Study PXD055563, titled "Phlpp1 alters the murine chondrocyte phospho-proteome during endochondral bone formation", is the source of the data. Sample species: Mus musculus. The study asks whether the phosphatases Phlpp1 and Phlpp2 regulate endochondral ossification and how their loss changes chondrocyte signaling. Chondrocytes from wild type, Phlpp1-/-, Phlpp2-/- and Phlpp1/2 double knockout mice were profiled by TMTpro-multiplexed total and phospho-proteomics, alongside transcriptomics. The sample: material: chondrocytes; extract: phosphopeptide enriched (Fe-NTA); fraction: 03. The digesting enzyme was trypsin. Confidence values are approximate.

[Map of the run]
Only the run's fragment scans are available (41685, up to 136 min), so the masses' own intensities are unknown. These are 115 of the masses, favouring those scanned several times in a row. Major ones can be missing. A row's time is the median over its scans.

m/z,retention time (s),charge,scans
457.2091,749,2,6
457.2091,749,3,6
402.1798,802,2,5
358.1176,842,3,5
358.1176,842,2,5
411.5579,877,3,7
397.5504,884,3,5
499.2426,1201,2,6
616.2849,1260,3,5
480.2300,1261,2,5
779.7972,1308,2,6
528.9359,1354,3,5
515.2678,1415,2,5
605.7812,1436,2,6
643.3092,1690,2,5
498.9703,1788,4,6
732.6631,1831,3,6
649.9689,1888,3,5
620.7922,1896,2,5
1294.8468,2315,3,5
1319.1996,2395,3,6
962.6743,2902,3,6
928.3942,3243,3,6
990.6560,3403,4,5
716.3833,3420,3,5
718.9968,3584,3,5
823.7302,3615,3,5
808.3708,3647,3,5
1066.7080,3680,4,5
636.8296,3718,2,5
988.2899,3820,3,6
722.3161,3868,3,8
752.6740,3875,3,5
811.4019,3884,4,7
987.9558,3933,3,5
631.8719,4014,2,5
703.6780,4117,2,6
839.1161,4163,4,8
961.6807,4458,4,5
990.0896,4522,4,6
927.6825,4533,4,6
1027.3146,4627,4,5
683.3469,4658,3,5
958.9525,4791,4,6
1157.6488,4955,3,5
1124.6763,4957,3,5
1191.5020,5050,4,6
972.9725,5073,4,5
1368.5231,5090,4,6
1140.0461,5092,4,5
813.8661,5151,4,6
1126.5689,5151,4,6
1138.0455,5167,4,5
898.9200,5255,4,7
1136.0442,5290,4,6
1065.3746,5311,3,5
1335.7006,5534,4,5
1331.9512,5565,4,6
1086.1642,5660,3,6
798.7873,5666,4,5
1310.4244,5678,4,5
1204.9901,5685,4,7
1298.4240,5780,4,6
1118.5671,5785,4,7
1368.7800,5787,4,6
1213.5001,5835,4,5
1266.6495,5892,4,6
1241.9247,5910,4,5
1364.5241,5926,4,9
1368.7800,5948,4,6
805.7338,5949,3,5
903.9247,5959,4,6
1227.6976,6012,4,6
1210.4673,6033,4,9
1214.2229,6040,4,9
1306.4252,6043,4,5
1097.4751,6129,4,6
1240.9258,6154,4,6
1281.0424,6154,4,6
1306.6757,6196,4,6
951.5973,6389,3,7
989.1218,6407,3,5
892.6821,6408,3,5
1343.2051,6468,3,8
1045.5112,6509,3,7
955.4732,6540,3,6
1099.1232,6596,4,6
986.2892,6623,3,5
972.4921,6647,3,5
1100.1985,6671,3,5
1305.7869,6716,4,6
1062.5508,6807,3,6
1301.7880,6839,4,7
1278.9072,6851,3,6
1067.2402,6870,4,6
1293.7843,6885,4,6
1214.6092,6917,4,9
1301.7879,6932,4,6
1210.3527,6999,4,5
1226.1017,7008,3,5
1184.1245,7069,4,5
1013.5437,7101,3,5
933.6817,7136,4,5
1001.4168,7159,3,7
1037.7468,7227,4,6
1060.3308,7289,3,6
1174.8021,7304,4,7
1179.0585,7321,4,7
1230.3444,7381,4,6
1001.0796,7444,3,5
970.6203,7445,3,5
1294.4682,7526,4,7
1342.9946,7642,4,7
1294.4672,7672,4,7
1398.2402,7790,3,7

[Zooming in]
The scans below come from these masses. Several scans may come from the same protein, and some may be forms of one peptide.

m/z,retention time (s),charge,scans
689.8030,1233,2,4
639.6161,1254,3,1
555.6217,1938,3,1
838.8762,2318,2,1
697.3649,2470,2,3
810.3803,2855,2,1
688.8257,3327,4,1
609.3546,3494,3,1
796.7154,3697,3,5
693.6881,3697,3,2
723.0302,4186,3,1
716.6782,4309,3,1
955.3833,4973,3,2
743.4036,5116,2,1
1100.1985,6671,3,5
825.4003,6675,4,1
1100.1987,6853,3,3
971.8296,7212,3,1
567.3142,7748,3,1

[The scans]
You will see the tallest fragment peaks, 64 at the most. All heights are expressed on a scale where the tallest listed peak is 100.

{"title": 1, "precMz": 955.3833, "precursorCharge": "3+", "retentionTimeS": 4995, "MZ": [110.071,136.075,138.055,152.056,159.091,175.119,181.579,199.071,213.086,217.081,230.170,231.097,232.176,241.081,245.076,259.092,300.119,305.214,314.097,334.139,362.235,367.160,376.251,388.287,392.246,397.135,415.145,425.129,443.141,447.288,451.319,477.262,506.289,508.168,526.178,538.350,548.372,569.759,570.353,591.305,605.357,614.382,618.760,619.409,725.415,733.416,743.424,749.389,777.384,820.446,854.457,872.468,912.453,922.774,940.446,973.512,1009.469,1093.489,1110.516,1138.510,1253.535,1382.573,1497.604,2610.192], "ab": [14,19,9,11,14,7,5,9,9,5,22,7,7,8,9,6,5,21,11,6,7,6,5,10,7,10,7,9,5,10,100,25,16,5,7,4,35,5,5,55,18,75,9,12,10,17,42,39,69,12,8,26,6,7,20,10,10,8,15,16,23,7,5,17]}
Best hit: [TMTpro]-GDNWYS[Phospho]EDEDT[Phospho]DTEEYK[TMTpro] (prob. 98%)
Fragment ions:
451.319  y1
614.382  y2
743.424  y3
872.468  y4
973.512  y5
362.235  b1
477.262  b2
591.305  b3
777.384  b4
940.446  b5
725.415  y3-H2O
854.457  y4-H2O
1009.469  b6-H3PO4
1138.510  b7-H3PO4
1253.535  b8-H3PO4
1382.573  b9-H3PO4
1497.604  b10-H3PO4
749.389  a4
912.453  a5
199.071  int DT-H2O
213.086  int TE-H2O
217.081  int DT
231.097  int TE
241.081  int EE-H2O
245.076  int ED
259.092  int EE
136.075  imm Y
159.091  imm W
305.214  cleaved tag

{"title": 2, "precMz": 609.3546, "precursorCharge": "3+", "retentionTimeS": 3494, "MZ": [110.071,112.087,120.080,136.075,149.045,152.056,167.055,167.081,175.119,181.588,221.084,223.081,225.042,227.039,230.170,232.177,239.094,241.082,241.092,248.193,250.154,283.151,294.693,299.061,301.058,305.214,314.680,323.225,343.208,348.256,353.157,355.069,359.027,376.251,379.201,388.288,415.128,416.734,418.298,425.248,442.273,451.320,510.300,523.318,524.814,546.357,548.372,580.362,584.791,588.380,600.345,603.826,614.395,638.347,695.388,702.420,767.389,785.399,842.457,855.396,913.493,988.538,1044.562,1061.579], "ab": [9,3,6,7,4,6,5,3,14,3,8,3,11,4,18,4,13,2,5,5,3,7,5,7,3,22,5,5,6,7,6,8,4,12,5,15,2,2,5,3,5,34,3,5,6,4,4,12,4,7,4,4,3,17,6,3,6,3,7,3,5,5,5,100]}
Best hit: no reliable match

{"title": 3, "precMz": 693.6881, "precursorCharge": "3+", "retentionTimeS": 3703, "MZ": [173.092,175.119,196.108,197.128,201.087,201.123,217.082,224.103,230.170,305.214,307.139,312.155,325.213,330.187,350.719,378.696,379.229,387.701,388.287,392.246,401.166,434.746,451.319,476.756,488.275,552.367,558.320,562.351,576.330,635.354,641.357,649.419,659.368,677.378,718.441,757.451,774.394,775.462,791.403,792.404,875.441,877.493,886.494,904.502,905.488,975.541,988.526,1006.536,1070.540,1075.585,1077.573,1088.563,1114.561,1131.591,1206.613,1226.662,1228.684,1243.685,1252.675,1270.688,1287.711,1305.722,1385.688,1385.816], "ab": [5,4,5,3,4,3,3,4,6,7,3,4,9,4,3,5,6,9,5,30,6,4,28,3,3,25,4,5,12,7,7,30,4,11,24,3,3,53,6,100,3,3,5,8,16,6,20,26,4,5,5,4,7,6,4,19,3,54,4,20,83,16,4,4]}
Best hit: [TMTpro]-SPSTDITAEGS[Phospho]PTK[TMTpro] (prob. 99%)
Fragment ions:
451.319  y1
552.367  y2
649.419  y3
325.213  y3^2+
392.246  b1
576.330  b3
677.378  b4
792.404  b5
905.488  b6
1006.536  b7
1077.573  b8
1206.613  b9
718.441  y4-H3PO4
775.462  y5-H3PO4
904.502  y6-H3PO4
975.541  y7-H3PO4
488.275  y7-H3PO4^2+
558.320  b3-H2O
659.368  b4-H2O
774.394  b5-H2O
988.526  b7-H2O
877.493  a6
173.092  int TA
201.087  int AE
217.082  int TD
401.166  int PSTD
305.214  cleaved tag

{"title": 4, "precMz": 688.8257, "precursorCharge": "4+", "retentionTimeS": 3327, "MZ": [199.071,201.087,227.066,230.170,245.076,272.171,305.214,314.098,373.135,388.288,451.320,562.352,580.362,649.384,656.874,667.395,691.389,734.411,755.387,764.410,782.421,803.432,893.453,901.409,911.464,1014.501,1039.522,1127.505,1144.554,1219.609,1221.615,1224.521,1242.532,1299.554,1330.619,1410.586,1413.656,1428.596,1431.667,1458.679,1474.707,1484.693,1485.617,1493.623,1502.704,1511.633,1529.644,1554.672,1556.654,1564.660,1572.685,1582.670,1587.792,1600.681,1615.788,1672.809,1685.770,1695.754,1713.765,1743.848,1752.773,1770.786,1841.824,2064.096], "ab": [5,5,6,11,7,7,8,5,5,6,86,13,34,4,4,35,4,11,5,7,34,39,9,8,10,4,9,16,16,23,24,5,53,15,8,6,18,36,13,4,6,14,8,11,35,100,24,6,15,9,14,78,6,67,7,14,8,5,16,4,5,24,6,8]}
Best hit: [TMTpro]-TGRDS[Phospho]PEN[Deamidated]GETAIGAEDSEK[TMTpro] (prob. 90%)
Fragment ions:
451.320  y1
580.362  y2
667.395  y3
782.421  y4
911.464  y5
1039.522  y7
734.411  b4
901.409  b5
1127.505  b7
1242.532  b8
1299.554  b9
1428.596  b10
1529.644  b11
1600.681  b12
1713.765  b13
1770.786  b14
1841.824  b15
562.352  y2-H2O
649.384  y3-H2O
764.410  y4-H2O
893.453  y5-H2O
803.432  b5-H3PO4
1144.554  b8-H3PO4
1224.521  b8-H2O
1330.619  b10-H3PO4
1410.586  b10-H2O
1431.667  b11-H3PO4
1511.633  b11-H2O
1502.704  b12-H3PO4
1582.670  b12-H2O
1615.788  b13-H3PO4
1695.754  b13-H2O
1672.809  b14-H3PO4
1752.773  b14-H2O
1743.848  b15-H3PO4
1572.685  a12
1685.770  a13
201.087  int AE
227.066  int EN[Deamidated]-H2O
245.076  int EN[Deamidated]
373.135  int GAED
305.214  cleaved tag

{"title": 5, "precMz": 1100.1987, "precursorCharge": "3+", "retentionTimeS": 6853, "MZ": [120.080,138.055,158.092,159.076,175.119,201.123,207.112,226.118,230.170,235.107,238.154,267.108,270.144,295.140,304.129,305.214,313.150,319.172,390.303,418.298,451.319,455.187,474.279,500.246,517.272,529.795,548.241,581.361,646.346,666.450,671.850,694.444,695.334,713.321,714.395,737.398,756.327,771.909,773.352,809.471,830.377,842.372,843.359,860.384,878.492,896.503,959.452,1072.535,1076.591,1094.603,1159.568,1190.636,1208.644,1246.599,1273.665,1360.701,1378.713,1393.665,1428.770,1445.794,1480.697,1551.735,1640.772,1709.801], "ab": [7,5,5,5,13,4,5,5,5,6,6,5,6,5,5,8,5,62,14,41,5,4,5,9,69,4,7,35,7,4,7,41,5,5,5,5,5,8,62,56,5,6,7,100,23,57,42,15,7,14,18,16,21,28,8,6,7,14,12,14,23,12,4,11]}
Best hit: [TMTpro]-IYIDSPTNT[Phospho]SISAASFSSLVSPQGGDGSR (prob. 80%); else [TMTpro]-IYIDSPTNTS[Phospho]ISAASFSSLVSPQGGDGSR (prob. 15%)
Fragment ions under the best match:
175.119  y1
319.172  y3
548.241  y6
773.352  y8
860.384  y9
959.452  y10
1072.535  y11
1159.568  y12
1246.599  y13
1393.665  y14
1480.697  y15
1551.735  y16
1709.801  y18
418.298  b1
581.361  b2
694.444  b3
809.471  b4
896.503  b5
1094.603  b7
1208.644  b8
158.092  y1-NH3
756.327  y8-NH3
842.372  y9-H2O
843.359  y9-NH3
878.492  b5-H2O
1076.591  b7-H2O
1190.636  b8-H2O
1378.713  b10-H3PO4
390.303  a1
666.450  a3
159.076  int SA
201.123  int SI
207.112  int SF-CO
226.118  int PQ
235.107  int SF
295.140  int PTN-H2O
313.150  int PTN
455.187  int PQGGD
120.080  imm F
305.214  cleaved tag

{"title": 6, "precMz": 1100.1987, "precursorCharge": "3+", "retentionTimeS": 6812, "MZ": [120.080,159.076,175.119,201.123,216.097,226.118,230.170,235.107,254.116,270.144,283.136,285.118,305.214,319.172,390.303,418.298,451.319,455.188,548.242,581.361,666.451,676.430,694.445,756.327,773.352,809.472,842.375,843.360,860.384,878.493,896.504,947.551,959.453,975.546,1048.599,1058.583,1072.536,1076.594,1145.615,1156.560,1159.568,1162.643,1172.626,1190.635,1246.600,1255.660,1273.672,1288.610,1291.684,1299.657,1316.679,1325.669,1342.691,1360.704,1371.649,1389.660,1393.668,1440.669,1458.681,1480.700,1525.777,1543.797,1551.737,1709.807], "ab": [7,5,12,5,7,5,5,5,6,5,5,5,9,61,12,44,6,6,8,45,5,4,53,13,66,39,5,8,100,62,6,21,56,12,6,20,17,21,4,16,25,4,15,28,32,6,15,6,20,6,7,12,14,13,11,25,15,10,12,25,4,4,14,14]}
Best hit: [TMTpro]-IYIDS[Phospho]PTNTSISAASFSSLVSPQGGDGSR (prob. 85%); else [TMTpro]-IYIDSPT[Phospho]NTSISAASFSSLVSPQGGDGSR (prob. 15%)
Fragment ions under the best match:
175.119  y1
319.172  y3
548.242  y6
773.352  y8
860.384  y9
959.453  y10
1072.536  y11
1159.568  y12
1246.600  y13
1393.668  y14
1480.700  y15
1551.737  y16
1709.807  y18
418.298  b1
581.361  b2
694.445  b3
809.472  b4
1288.610  b8
1389.660  b9
756.327  y8-NH3
842.375  y9-H2O
843.360  y9-NH3
676.430  b3-H2O
878.493  b5-H3PO4
975.546  b6-H3PO4
1076.594  b7-H3PO4
1156.560  b7-H2O
1190.635  b8-H3PO4
1291.684  b9-H3PO4
1371.649  b9-H2O
1458.681  b10-H2O
390.303  a1
666.451  a3
159.076  int SA
201.123  int SI
216.097  int TN
226.118  int PQ
235.107  int SF
455.188  int PQGGD
120.080  imm F
305.214  cleaved tag

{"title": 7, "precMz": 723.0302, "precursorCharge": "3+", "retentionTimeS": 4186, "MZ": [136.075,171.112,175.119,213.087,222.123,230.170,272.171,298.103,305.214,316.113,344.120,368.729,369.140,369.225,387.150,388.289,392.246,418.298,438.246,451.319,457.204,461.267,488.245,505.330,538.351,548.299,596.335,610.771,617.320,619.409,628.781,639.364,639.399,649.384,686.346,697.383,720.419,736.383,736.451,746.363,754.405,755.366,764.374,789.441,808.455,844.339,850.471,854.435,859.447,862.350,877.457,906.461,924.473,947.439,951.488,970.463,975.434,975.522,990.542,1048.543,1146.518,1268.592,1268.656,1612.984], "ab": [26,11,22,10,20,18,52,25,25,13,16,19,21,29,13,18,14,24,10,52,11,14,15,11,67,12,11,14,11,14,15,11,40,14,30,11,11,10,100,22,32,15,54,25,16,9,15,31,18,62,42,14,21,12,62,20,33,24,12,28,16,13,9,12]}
Best hit: [TMTpro]-SS[Phospho]SSEILGGNDPTSK[TMTpro] (prob. 55%); else [TMTpro]-SSS[Phospho]SEILGGNDPTSK[TMTpro] (prob. 35%); else [TMTpro]-SSSS[Phospho]EILGGNDPTSK[TMTpro] (prob. 10%)
Fragment ions under the best match:
451.319  y1
538.351  y2
639.399  y3
736.451  y4
368.729  y4^2+
392.246  b1
862.350  b5
975.434  b6
461.267  b2-H3PO4
548.299  b3-H3PO4
764.374  b5-H3PO4
844.339  b5-H2O
877.457  b6-H3PO4
990.542  b7-H3PO4
947.439  a6
344.120  int GGND
305.214  cleaved tag

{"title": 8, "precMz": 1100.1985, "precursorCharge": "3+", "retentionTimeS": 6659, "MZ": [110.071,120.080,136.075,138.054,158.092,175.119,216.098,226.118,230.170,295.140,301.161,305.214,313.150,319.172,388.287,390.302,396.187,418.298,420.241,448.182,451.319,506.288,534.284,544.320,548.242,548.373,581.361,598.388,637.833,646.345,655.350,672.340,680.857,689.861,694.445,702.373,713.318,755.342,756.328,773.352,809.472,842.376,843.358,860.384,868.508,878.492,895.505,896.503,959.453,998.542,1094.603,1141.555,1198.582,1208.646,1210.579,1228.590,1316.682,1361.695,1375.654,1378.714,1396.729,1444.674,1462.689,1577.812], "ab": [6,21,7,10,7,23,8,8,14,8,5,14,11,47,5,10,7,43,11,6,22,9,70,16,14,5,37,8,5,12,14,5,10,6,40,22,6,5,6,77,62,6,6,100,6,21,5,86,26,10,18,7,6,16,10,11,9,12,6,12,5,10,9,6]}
The same precursor as scan 6, but 3 min earlier. A modification may sit on another residue here, which would move the fragments between the two sites. Shared peaks include that scan's b3, b4, y1, y3, y6, y8, y9 and y10.
Best hit: [TMTpro]-IYIDSPTNTSISAASFSS[Phospho]LVSPQGGDGSR (prob. 85%); else [TMTpro]-IYIDSPTNTSISAASFS[Phospho]SLVSPQGGDGSR (prob. 10%)
Fragment ions under the best match:
175.119  y1
319.172  y3
548.242  y6
773.352  y8
860.384  y9
959.453  y10
418.298  b1
581.361  b2
694.445  b3
809.472  b4
896.503  b5
1094.603  b7
1208.646  b8
1396.729  b10
158.092  y1-NH3
301.161  y3-H2O
755.342  y8-H2O
756.328  y8-NH3
842.376  y9-H2O
843.358  y9-NH3
1141.555  y12-H3PO4
1228.590  y13-H3PO4
1375.654  y14-H3PO4
1462.689  y15-H3PO4
878.492  b5-H2O
1378.714  b10-H2O
390.302  a1
868.508  a5
216.098  int TN
226.118  int PQ
295.140  int PTN-H2O
313.150  int PTN
120.080  imm F
136.075  imm Y
305.214  cleaved tag

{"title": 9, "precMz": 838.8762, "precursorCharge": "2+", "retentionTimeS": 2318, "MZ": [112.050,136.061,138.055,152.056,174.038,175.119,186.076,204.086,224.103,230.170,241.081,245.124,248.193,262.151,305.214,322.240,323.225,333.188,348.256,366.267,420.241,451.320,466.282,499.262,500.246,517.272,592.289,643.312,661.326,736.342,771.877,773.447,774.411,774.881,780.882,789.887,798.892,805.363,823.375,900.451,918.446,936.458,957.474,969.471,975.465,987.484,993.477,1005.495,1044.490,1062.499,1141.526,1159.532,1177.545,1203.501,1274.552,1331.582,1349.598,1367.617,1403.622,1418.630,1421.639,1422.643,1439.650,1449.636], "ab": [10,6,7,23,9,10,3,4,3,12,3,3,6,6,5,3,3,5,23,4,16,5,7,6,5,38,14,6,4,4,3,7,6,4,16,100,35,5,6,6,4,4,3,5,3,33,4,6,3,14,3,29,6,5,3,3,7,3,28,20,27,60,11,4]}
Best hit: [TMTpro]-DGDSGSLGS[Phospho]PSASR (prob. 98%)
Fragment ions:
175.119  y1
262.151  y2
333.188  y3
517.272  y5
420.241  b1
592.289  b3
736.342  b5
823.375  b6
936.458  b7
993.477  b8
245.124  y2-NH3
499.262  y5-H2O
500.246  y5-NH3
643.312  y7-H3PO4
900.451  y10-H3PO4
987.484  y11-H3PO4
805.363  b6-H2O
918.446  b7-H2O
975.465  b8-H2O
1062.499  b9-H3PO4
789.887  precursor-H3PO4^2+
305.214  cleaved tag

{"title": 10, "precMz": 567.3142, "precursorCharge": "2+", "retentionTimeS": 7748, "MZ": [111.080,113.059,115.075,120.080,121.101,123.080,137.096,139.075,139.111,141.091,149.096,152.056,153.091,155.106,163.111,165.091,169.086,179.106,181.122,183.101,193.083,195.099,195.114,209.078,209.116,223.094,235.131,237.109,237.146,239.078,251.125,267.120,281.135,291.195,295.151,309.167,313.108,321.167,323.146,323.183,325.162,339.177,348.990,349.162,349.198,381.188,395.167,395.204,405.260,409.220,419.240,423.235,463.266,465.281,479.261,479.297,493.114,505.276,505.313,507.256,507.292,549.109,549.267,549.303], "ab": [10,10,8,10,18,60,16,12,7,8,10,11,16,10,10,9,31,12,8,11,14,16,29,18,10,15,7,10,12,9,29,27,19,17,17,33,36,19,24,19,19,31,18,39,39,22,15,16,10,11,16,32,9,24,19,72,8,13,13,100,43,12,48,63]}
Best hit: unassigned

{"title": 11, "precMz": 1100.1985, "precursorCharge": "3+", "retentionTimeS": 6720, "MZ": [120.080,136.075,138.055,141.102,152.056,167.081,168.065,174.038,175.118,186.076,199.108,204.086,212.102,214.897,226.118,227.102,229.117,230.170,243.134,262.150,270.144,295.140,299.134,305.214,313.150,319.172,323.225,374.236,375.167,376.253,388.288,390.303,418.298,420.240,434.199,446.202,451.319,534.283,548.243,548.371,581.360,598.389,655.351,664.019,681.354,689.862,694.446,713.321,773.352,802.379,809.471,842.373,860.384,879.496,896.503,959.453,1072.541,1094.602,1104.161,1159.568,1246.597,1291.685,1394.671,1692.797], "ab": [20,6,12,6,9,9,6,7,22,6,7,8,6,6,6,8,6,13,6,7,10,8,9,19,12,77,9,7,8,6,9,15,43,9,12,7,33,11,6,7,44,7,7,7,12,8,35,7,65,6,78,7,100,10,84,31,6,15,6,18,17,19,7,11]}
The same precursor as scan 8. A modification may sit on another residue here, which would move the fragments between the two sites. Shared peaks include that scan's b5, b7, y1, y3, y6, y8, y9 and y10.
Best hit: [TMTpro]-IYIDSPTNTS[Phospho]ISAASFSSLVSPQGGDGSR (prob. 60%); else [TMTpro]-IYIDSPTNT[Phospho]SISAASFSSLVSPQGGDGSR (prob. 15%); else [TMTpro]-IYIDSPTNTSISAAS[Phospho]FSSLVSPQGGDGSR (prob. 10%); else [TMTpro]-IYIDSPTNTSIS[Phospho]AASFSSLVSPQGGDGSR (prob. 10%)
Fragment ions under the best match:
175.118  y1
262.150  y2
319.172  y3
434.199  y4
548.243  y6
773.352  y8
860.384  y9
959.453  y10
1072.541  y11
1159.568  y12
1246.597  y13
418.298  b1
581.360  b2
694.446  b3
809.471  b4
896.503  b5
1094.602  b7
842.373  y9-H2O
1291.685  b9-H2O
390.303  a1
199.108  int PT
226.118  int PQ
229.117  int ID
295.140  int PTN-H2O
313.150  int PTN
120.080  imm F
136.075  imm Y
305.214  cleaved tag

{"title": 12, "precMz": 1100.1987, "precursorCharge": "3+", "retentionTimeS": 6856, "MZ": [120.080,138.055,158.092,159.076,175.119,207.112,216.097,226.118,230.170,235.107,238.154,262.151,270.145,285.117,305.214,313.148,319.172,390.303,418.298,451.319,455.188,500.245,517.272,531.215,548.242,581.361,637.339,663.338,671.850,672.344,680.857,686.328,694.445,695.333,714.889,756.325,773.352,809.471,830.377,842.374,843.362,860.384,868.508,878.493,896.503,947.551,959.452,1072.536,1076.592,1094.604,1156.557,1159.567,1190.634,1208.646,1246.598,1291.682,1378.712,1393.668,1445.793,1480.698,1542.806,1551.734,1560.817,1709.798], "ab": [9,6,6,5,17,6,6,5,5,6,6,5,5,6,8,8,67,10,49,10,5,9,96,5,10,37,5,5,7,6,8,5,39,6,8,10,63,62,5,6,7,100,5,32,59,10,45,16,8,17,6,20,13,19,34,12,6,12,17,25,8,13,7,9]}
Same precursor as scan 6. A modification may sit on another residue here, which would move the fragments between the two sites. The peaks in common include scan 6's y10, y11, y12, y13, y14, y15, y16 and y18.
Best hit: [TMTpro]-IYIDSPTNT[Phospho]SISAASFSSLVSPQGGDGSR (prob. 50%); else [TMTpro]-IYIDSPTNTS[Phospho]ISAASFSSLVSPQGGDGSR (prob. 40%); else [TMTpro]-IYIDSPTNTSIS[Phospho]AASFSSLVSPQGGDGSR (prob. 5%)
Fragment ions under the best match:
175.119  y1
262.151  y2
319.172  y3
548.242  y6
773.352  y8
860.384  y9
959.452  y10
1072.536  y11
1159.567  y12
1246.598  y13
1393.668  y14
1480.698  y15
1551.734  y16
1709.798  y18
418.298  b1
581.361  b2
694.445  b3
809.471  b4
896.503  b5
1094.604  b7
1208.646  b8
158.092  y1-NH3
531.215  y6-NH3
756.325  y8-NH3
842.374  y9-H2O
843.362  y9-NH3
878.493  b5-H2O
1076.592  b7-H2O
1190.634  b8-H2O
1291.682  b9-H3PO4
1378.712  b10-H3PO4
390.303  a1
868.508  a5
159.076  int SA
207.112  int SF-CO
216.097  int TN
226.118  int PQ
235.107  int SF
313.148  int PTN
455.188  int PQGGD
120.080  imm F
305.214  cleaved tag

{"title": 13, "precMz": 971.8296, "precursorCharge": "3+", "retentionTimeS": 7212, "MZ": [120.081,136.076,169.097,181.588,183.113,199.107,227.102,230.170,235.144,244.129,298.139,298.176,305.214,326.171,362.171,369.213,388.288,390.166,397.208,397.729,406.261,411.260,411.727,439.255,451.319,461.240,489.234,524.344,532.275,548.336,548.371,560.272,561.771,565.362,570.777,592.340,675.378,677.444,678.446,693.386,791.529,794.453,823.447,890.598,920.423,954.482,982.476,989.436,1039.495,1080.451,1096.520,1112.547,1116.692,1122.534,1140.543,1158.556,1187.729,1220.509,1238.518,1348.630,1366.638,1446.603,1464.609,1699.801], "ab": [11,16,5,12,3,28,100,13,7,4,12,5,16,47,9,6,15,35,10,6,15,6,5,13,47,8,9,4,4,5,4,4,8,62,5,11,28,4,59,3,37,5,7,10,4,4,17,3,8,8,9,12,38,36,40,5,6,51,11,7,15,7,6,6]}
Best hit: [TMTpro]-TWT[Phospho]FC[Carbamidomethyl]GTPEYVAPEVILNK[TMTpro] (prob. 99%)
Fragment ions:
451.319  y1
565.362  y2
678.446  y3
791.529  y4
890.598  y5
1116.692  y7
1187.729  y8
406.261  b1
592.340  b2
920.423  b4
1080.451  b5
1238.518  b7
1464.609  b9
548.336  y2-NH3
675.378  b3-H3PO4
982.476  b5-H3PO4
1039.495  b6-H3PO4
1140.543  b7-H3PO4
1220.509  b7-H2O
1366.638  b9-H3PO4
1446.603  b9-H2O
1699.801  b12-H3PO4
169.097  int AP
199.107  int TP
227.102  int PE
298.139  int APE
326.171  int PEV
390.166  int PEY
397.208  int VAPE
439.255  int PEVI
489.234  int PEYV
560.272  int PEYVA
120.081  imm F
136.076  imm Y
305.214  cleaved tag

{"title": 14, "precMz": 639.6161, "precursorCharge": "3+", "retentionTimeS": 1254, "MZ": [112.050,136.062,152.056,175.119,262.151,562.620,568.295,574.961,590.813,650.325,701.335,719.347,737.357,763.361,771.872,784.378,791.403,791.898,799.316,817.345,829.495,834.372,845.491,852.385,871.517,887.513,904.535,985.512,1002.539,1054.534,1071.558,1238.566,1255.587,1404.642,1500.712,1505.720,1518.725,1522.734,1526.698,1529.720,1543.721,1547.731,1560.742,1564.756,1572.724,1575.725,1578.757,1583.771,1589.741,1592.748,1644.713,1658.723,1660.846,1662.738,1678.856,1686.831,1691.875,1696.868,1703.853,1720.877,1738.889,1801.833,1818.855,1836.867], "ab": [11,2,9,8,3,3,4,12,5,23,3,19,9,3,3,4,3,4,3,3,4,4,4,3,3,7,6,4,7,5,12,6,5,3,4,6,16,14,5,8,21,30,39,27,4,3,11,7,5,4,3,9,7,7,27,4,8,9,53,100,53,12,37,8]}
Best hit: [TMTpro]-S[Phospho]GSRGRDS[Phospho]PYQSR (prob. 65%); else [TMTpro]-SGS[Phospho]RGRDS[Phospho]PYQSR (prob. 20%)
Fragment ions under the best match:
175.119  y1
262.151  y2
650.325  y5
719.347  y6-H3PO4
799.316  y6-H2O
834.372  y7-H3PO4
887.513  b6-H3PO4
1002.539  b7-H3PO4
1644.713  b12-H3PO4

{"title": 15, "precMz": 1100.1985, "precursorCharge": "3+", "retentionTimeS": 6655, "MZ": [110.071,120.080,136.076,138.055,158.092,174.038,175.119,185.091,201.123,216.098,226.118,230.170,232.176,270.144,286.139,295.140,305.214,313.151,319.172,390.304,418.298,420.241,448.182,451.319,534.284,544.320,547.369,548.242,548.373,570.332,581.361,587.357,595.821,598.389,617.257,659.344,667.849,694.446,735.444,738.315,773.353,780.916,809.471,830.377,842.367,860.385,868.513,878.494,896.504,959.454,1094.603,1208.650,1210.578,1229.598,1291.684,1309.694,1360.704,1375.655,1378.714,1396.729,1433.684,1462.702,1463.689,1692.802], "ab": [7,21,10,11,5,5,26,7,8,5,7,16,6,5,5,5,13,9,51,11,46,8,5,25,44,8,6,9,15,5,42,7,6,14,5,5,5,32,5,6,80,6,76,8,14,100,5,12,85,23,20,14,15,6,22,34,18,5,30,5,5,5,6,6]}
The same precursor as scan 8 and at about the same time. The peaks in common include scan 8's b8, b10, y1, y3, y6, y8, y9 and y10.
Best hit: [TMTpro]-IYIDSPTNTSISAASFSS[Phospho]LVSPQGGDGSR (prob. 50%); else [TMTpro]-IYIDSPTNTSISAASFS[Phospho]SLVSPQGGDGSR (prob. 35%); else [TMTpro]-IYIDSPTNTSISAAS[Phospho]FSSLVSPQGGDGSR (prob. 5%)
Fragment ions under the best match:
175.119  y1
319.172  y3
548.242  y6
773.353  y8
860.385  y9
959.454  y10
418.298  b1
581.361  b2
694.446  b3
809.471  b4
896.504  b5
1094.603  b7
1208.650  b8
1309.694  b9
1396.729  b10
158.092  y1-NH3
842.367  y9-H2O
1375.655  y14-H3PO4
1462.702  y15-H3PO4
878.494  b5-H2O
1291.684  b9-H2O
1378.714  b10-H2O
390.304  a1
868.513  a5
185.091  int SP
201.123  int SI
216.098  int TN
226.118  int PQ
286.139  int SPT
295.140  int PTN-H2O
313.151  int PTN
120.080  imm F
136.076  imm Y
305.214  cleaved tag

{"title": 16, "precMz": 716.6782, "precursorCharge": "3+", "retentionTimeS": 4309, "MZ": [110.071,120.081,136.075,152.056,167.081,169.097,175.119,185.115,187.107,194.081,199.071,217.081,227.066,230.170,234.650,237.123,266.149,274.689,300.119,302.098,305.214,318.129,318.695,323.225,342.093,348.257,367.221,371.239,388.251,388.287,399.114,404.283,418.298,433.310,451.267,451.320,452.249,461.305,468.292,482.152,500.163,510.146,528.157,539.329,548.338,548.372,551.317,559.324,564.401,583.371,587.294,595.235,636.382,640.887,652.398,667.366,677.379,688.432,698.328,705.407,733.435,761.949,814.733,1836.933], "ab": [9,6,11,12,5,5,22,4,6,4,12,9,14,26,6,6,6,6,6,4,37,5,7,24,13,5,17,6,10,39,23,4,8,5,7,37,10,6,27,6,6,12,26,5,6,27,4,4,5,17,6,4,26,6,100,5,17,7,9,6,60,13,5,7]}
Best hit: none found

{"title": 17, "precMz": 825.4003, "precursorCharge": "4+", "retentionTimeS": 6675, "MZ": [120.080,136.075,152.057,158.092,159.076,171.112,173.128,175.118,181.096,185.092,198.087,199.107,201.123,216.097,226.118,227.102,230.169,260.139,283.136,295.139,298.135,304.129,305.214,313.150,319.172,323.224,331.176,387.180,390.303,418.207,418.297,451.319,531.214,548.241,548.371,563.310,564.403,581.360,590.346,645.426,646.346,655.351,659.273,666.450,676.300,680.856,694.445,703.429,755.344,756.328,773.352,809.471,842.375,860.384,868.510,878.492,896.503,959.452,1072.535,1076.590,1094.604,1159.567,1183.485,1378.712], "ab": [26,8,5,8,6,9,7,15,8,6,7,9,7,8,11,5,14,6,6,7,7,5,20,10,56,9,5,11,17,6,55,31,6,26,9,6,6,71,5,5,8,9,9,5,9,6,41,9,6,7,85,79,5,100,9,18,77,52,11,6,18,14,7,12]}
Best hit: [TMTpro]-IYIDSPTNTS[Phospho]ISAASFSSLVSPQGGDGSR (prob. 20%); else [TMTpro]-IYIDSPTNTSIS[Phospho]AASFSSLVSPQGGDGSR (prob. 20%); else [TMTpro]-IYIDSPTNTSISAAS[Phospho]FSSLVSPQGGDGSR (prob. 20%); else [TMTpro]-IYIDSPTNTSISAASFS[Phospho]SLVSPQGGDGSR (prob. 15%)
Fragment ions under the best match:
175.118  y1
319.172  y3
548.241  y6
676.300  y7
773.352  y8
387.180  y8^2+
860.384  y9
959.452  y10
1072.535  y11
1159.567  y12
418.297  b1
581.360  b2
694.445  b3
809.471  b4
896.503  b5
1094.604  b7
158.092  y1-NH3
531.214  y6-NH3
659.273  y7-NH3
755.344  y8-H2O
756.328  y8-NH3
842.375  y9-H2O
878.492  b5-H2O
1076.590  b7-H2O
1378.712  b10-H3PO4
390.303  a1
666.450  a3
868.510  a5
159.076  int SA
171.112  int PT-CO
173.128  int IS-CO
181.096  int PT-H2O
185.092  int SP
198.087  int TN-H2O
199.107  int PT
201.123  int IS
216.097  int TN
226.118  int PQ
295.139  int PTN-H2O
313.150  int PTN
120.080  imm F
136.075  imm Y
305.214  cleaved tag

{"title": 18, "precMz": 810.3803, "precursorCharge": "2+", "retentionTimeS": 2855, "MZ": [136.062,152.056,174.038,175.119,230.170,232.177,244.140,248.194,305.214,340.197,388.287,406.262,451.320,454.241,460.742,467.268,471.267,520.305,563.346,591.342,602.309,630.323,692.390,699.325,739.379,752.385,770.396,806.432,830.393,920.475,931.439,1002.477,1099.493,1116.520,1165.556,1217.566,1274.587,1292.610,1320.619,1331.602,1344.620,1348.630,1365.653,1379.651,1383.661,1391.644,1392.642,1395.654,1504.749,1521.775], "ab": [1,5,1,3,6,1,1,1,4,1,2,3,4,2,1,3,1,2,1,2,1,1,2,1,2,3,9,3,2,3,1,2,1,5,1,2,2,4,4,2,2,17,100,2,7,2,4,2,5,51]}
Best hit: [TMTpro]-TNATNNMNLS[Phospho]R (prob. 90%)
Fragment ions:
175.119  y1
406.262  b1
520.305  b2
591.342  b3
692.390  b4
806.432  b5
920.475  b6
1165.556  b8
244.140  y2-H3PO4
471.267  y4-H3PO4
602.309  y5-H3PO4
830.393  y7-H3PO4
931.439  y8-H3PO4
1002.477  y9-H3PO4
1116.520  y10-H3PO4
563.346  a3
305.214  cleaved tag

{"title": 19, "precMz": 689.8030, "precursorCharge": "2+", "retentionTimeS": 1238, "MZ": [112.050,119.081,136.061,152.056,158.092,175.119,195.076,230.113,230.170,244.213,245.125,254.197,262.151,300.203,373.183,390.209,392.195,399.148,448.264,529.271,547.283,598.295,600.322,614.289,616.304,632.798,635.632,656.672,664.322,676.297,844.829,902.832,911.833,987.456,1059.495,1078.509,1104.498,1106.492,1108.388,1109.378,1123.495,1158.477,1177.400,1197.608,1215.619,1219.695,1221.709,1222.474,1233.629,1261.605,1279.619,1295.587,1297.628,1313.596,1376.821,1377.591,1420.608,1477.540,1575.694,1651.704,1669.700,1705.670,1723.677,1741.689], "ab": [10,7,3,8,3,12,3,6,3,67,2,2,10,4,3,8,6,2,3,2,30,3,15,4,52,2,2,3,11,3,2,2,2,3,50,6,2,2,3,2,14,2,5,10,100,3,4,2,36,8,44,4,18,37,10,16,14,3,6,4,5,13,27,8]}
Best hit: not identified

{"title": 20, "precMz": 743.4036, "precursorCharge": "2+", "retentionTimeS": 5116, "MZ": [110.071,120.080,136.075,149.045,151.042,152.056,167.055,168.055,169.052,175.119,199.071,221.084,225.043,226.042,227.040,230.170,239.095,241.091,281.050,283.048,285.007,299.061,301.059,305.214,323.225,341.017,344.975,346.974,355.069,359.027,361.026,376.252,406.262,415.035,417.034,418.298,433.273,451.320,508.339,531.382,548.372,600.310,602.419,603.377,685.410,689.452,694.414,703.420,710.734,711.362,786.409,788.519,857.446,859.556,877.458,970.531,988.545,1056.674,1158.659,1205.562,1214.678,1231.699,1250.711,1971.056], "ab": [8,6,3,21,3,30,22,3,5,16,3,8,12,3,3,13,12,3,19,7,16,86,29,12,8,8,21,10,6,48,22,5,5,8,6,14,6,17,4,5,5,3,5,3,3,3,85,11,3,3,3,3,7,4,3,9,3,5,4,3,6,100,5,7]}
Best hit: [TMTpro]-LIASVAGS[Phospho]VER (prob. 99%)
Fragment ions:
175.119  y1
418.298  b1
531.382  b2
602.419  b3
689.452  b4
788.519  b5
859.556  b6
600.310  y6-H3PO4
786.409  y8-H3PO4
857.446  y9-H3PO4
970.531  y10-H3PO4
694.414  precursor-H3PO4^2+
305.214  cleaved tag

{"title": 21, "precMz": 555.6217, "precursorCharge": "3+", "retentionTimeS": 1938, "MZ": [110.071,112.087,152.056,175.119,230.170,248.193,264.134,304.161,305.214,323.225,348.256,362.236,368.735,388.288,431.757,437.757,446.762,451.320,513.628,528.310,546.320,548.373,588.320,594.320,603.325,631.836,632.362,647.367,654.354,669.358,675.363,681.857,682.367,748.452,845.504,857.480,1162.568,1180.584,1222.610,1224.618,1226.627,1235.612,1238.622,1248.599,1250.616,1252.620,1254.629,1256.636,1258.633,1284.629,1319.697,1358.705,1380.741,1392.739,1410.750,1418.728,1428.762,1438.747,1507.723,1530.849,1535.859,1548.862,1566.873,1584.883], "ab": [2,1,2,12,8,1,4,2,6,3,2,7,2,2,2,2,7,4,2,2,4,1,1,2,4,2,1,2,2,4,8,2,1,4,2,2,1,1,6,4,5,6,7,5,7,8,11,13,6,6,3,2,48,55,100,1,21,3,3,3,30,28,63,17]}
Best hit: [TMTpro]-GPSES[Phospho]SK[TMTpro]ER (prob. 55%); else [TMTpro]-GPSESS[Phospho]K[TMTpro]ER (prob. 45%)
Fragment ions under the best match:
175.119  y1
304.161  y2
368.735  y3^2+
362.236  b1
546.320  b3
675.363  b4
446.762  y5-H3PO4^2+
603.325  y8-H3PO4^2+
528.310  b3-H2O
632.362  b7-H3PO4^2+
647.367  a4
112.087  imm R-NH3
305.214  cleaved tag

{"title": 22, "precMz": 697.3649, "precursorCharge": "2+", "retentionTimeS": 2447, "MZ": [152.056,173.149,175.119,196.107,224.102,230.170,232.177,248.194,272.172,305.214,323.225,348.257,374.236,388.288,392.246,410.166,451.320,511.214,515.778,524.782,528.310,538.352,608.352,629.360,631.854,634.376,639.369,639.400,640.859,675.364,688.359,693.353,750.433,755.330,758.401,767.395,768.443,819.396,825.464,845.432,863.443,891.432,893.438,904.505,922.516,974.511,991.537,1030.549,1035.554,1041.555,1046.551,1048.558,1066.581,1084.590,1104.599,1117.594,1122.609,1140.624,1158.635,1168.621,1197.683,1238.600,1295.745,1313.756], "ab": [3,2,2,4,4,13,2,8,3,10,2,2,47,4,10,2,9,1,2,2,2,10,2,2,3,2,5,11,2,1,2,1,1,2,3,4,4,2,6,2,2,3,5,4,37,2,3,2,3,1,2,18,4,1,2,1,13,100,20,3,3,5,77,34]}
Best hit: [TMTpro]-S[Phospho]PGETSK[TMTpro] (prob. 99%)
Fragment ions:
451.320  y1
538.352  y2
639.400  y3
768.443  y4
825.464  y5
922.516  y6
755.330  b4
750.433  y4-H2O
904.505  y6-H2O
528.310  b3-H3PO4
758.401  b5-H3PO4
845.432  b6-H3PO4
688.359  precursor-H2O^2+
305.214  cleaved tag

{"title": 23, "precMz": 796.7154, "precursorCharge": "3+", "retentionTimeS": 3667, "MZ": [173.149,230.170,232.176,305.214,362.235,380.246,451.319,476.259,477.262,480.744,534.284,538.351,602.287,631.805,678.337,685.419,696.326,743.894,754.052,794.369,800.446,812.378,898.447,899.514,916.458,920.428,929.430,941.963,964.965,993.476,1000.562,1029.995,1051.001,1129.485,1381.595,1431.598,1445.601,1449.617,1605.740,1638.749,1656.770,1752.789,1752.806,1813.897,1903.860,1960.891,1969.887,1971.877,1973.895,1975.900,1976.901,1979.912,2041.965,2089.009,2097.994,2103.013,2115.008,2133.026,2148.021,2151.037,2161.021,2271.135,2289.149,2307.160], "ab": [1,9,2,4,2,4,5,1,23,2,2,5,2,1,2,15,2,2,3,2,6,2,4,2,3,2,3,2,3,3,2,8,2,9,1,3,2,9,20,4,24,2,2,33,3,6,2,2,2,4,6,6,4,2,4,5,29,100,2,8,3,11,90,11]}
Best hit: [TMTpro]-GN[Deamidated]GS[Phospho]GGSRENSTVDFSK[TMTpro] (prob. 90%)
Fragment ions:
451.319  y1
538.351  y2
685.419  y3
800.446  y4
899.514  y5
1000.562  y6
743.894  y10^2+
362.235  b1
477.262  b2
534.284  b3
1813.897  y15-H3PO4
964.965  y16-H3PO4^2+
480.744  b8-H3PO4^2+
602.287  b10-H3PO4^2+
696.326  b12-H3PO4^2+
1605.740  b14-H3PO4
1752.806  b15-H3PO4
920.428  b16-H3PO4^2+
305.214  cleaved tag

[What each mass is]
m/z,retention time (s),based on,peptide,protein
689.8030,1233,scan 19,not assigned,-
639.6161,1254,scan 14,[TMTpro]-S[Phospho]GSRGRDS[Phospho]PYQSR (site uncertain),Srsf9
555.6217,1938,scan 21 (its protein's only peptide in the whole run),[TMTpro]-GPSES[Phospho]SK[TMTpro]ER (site uncertain),Dtd1 (rests on one peptide)
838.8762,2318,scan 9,[TMTpro]-DGDSGSLGS[Phospho]PSASR,Smpd3
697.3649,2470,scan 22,[TMTpro]-S[Phospho]PGETSK[TMTpro],Nsfl1c
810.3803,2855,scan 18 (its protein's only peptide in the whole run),[TMTpro]-TNATNNMNLS[Phospho]R,Hectd1 (rests on one peptide)
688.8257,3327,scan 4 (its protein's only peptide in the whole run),[TMTpro]-TGRDS[Phospho]PEN[Deamidated]GETAIGAEDSEK[TMTpro],Fnbp4 (rests on one peptide)
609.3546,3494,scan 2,not assigned,-
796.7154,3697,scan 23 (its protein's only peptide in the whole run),[TMTpro]-GN[Deamidated]GS[Phospho]GGSRENSTVDFSK[TMTpro],Slc4a7 (rests on one peptide)
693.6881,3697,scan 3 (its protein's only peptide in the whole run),[TMTpro]-SPSTDITAEGS[Phospho]PTK[TMTpro],Kcnq5 (rests on one peptide)
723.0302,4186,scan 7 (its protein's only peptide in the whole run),[TMTpro]-SS[Phospho]SSEILGGNDPTSK[TMTpro] (site uncertain),Rpgr (rests on one peptide)
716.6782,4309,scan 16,not assigned,-
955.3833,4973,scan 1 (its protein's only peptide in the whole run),[TMTpro]-GDNWYS[Phospho]EDEDT[Phospho]DTEEYK[TMTpro],Ric8b (rests on one peptide)
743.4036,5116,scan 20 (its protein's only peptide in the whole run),[TMTpro]-LIASVAGS[Phospho]VER,Exosc2 (rests on one peptide)
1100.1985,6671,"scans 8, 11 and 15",[TMTpro]-IYIDSPTNTSISAASFSS[Phospho]LVSPQGGDGSR (site uncertain),Smpd3
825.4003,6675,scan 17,[TMTpro]-IYIDSPTNTS[Phospho]ISAASFSSLVSPQGGDGSR (only a guess),"Smpd3, if the peptide is right"
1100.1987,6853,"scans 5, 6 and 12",[TMTpro]-IYIDS[Phospho]PTNTSISAASFSSLVSPQGGDGSR (site uncertain),Smpd3
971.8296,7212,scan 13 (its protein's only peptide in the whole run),[TMTpro]-TWT[Phospho]FC[Carbamidomethyl]GTPEYVAPEVILNK[TMTpro],Prkg2 (rests on one peptide)
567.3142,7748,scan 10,not assigned,-

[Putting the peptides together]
- Scans 5, 6, 8, 9, 11, 12 and 15: 2 peptides of Sphingomyelin phosphodiesterase 3 (Smpd3, Q9JJY3). These scans cover residues 169-197 and 284-297 of its 655 residues. Scan 17 may belong here too.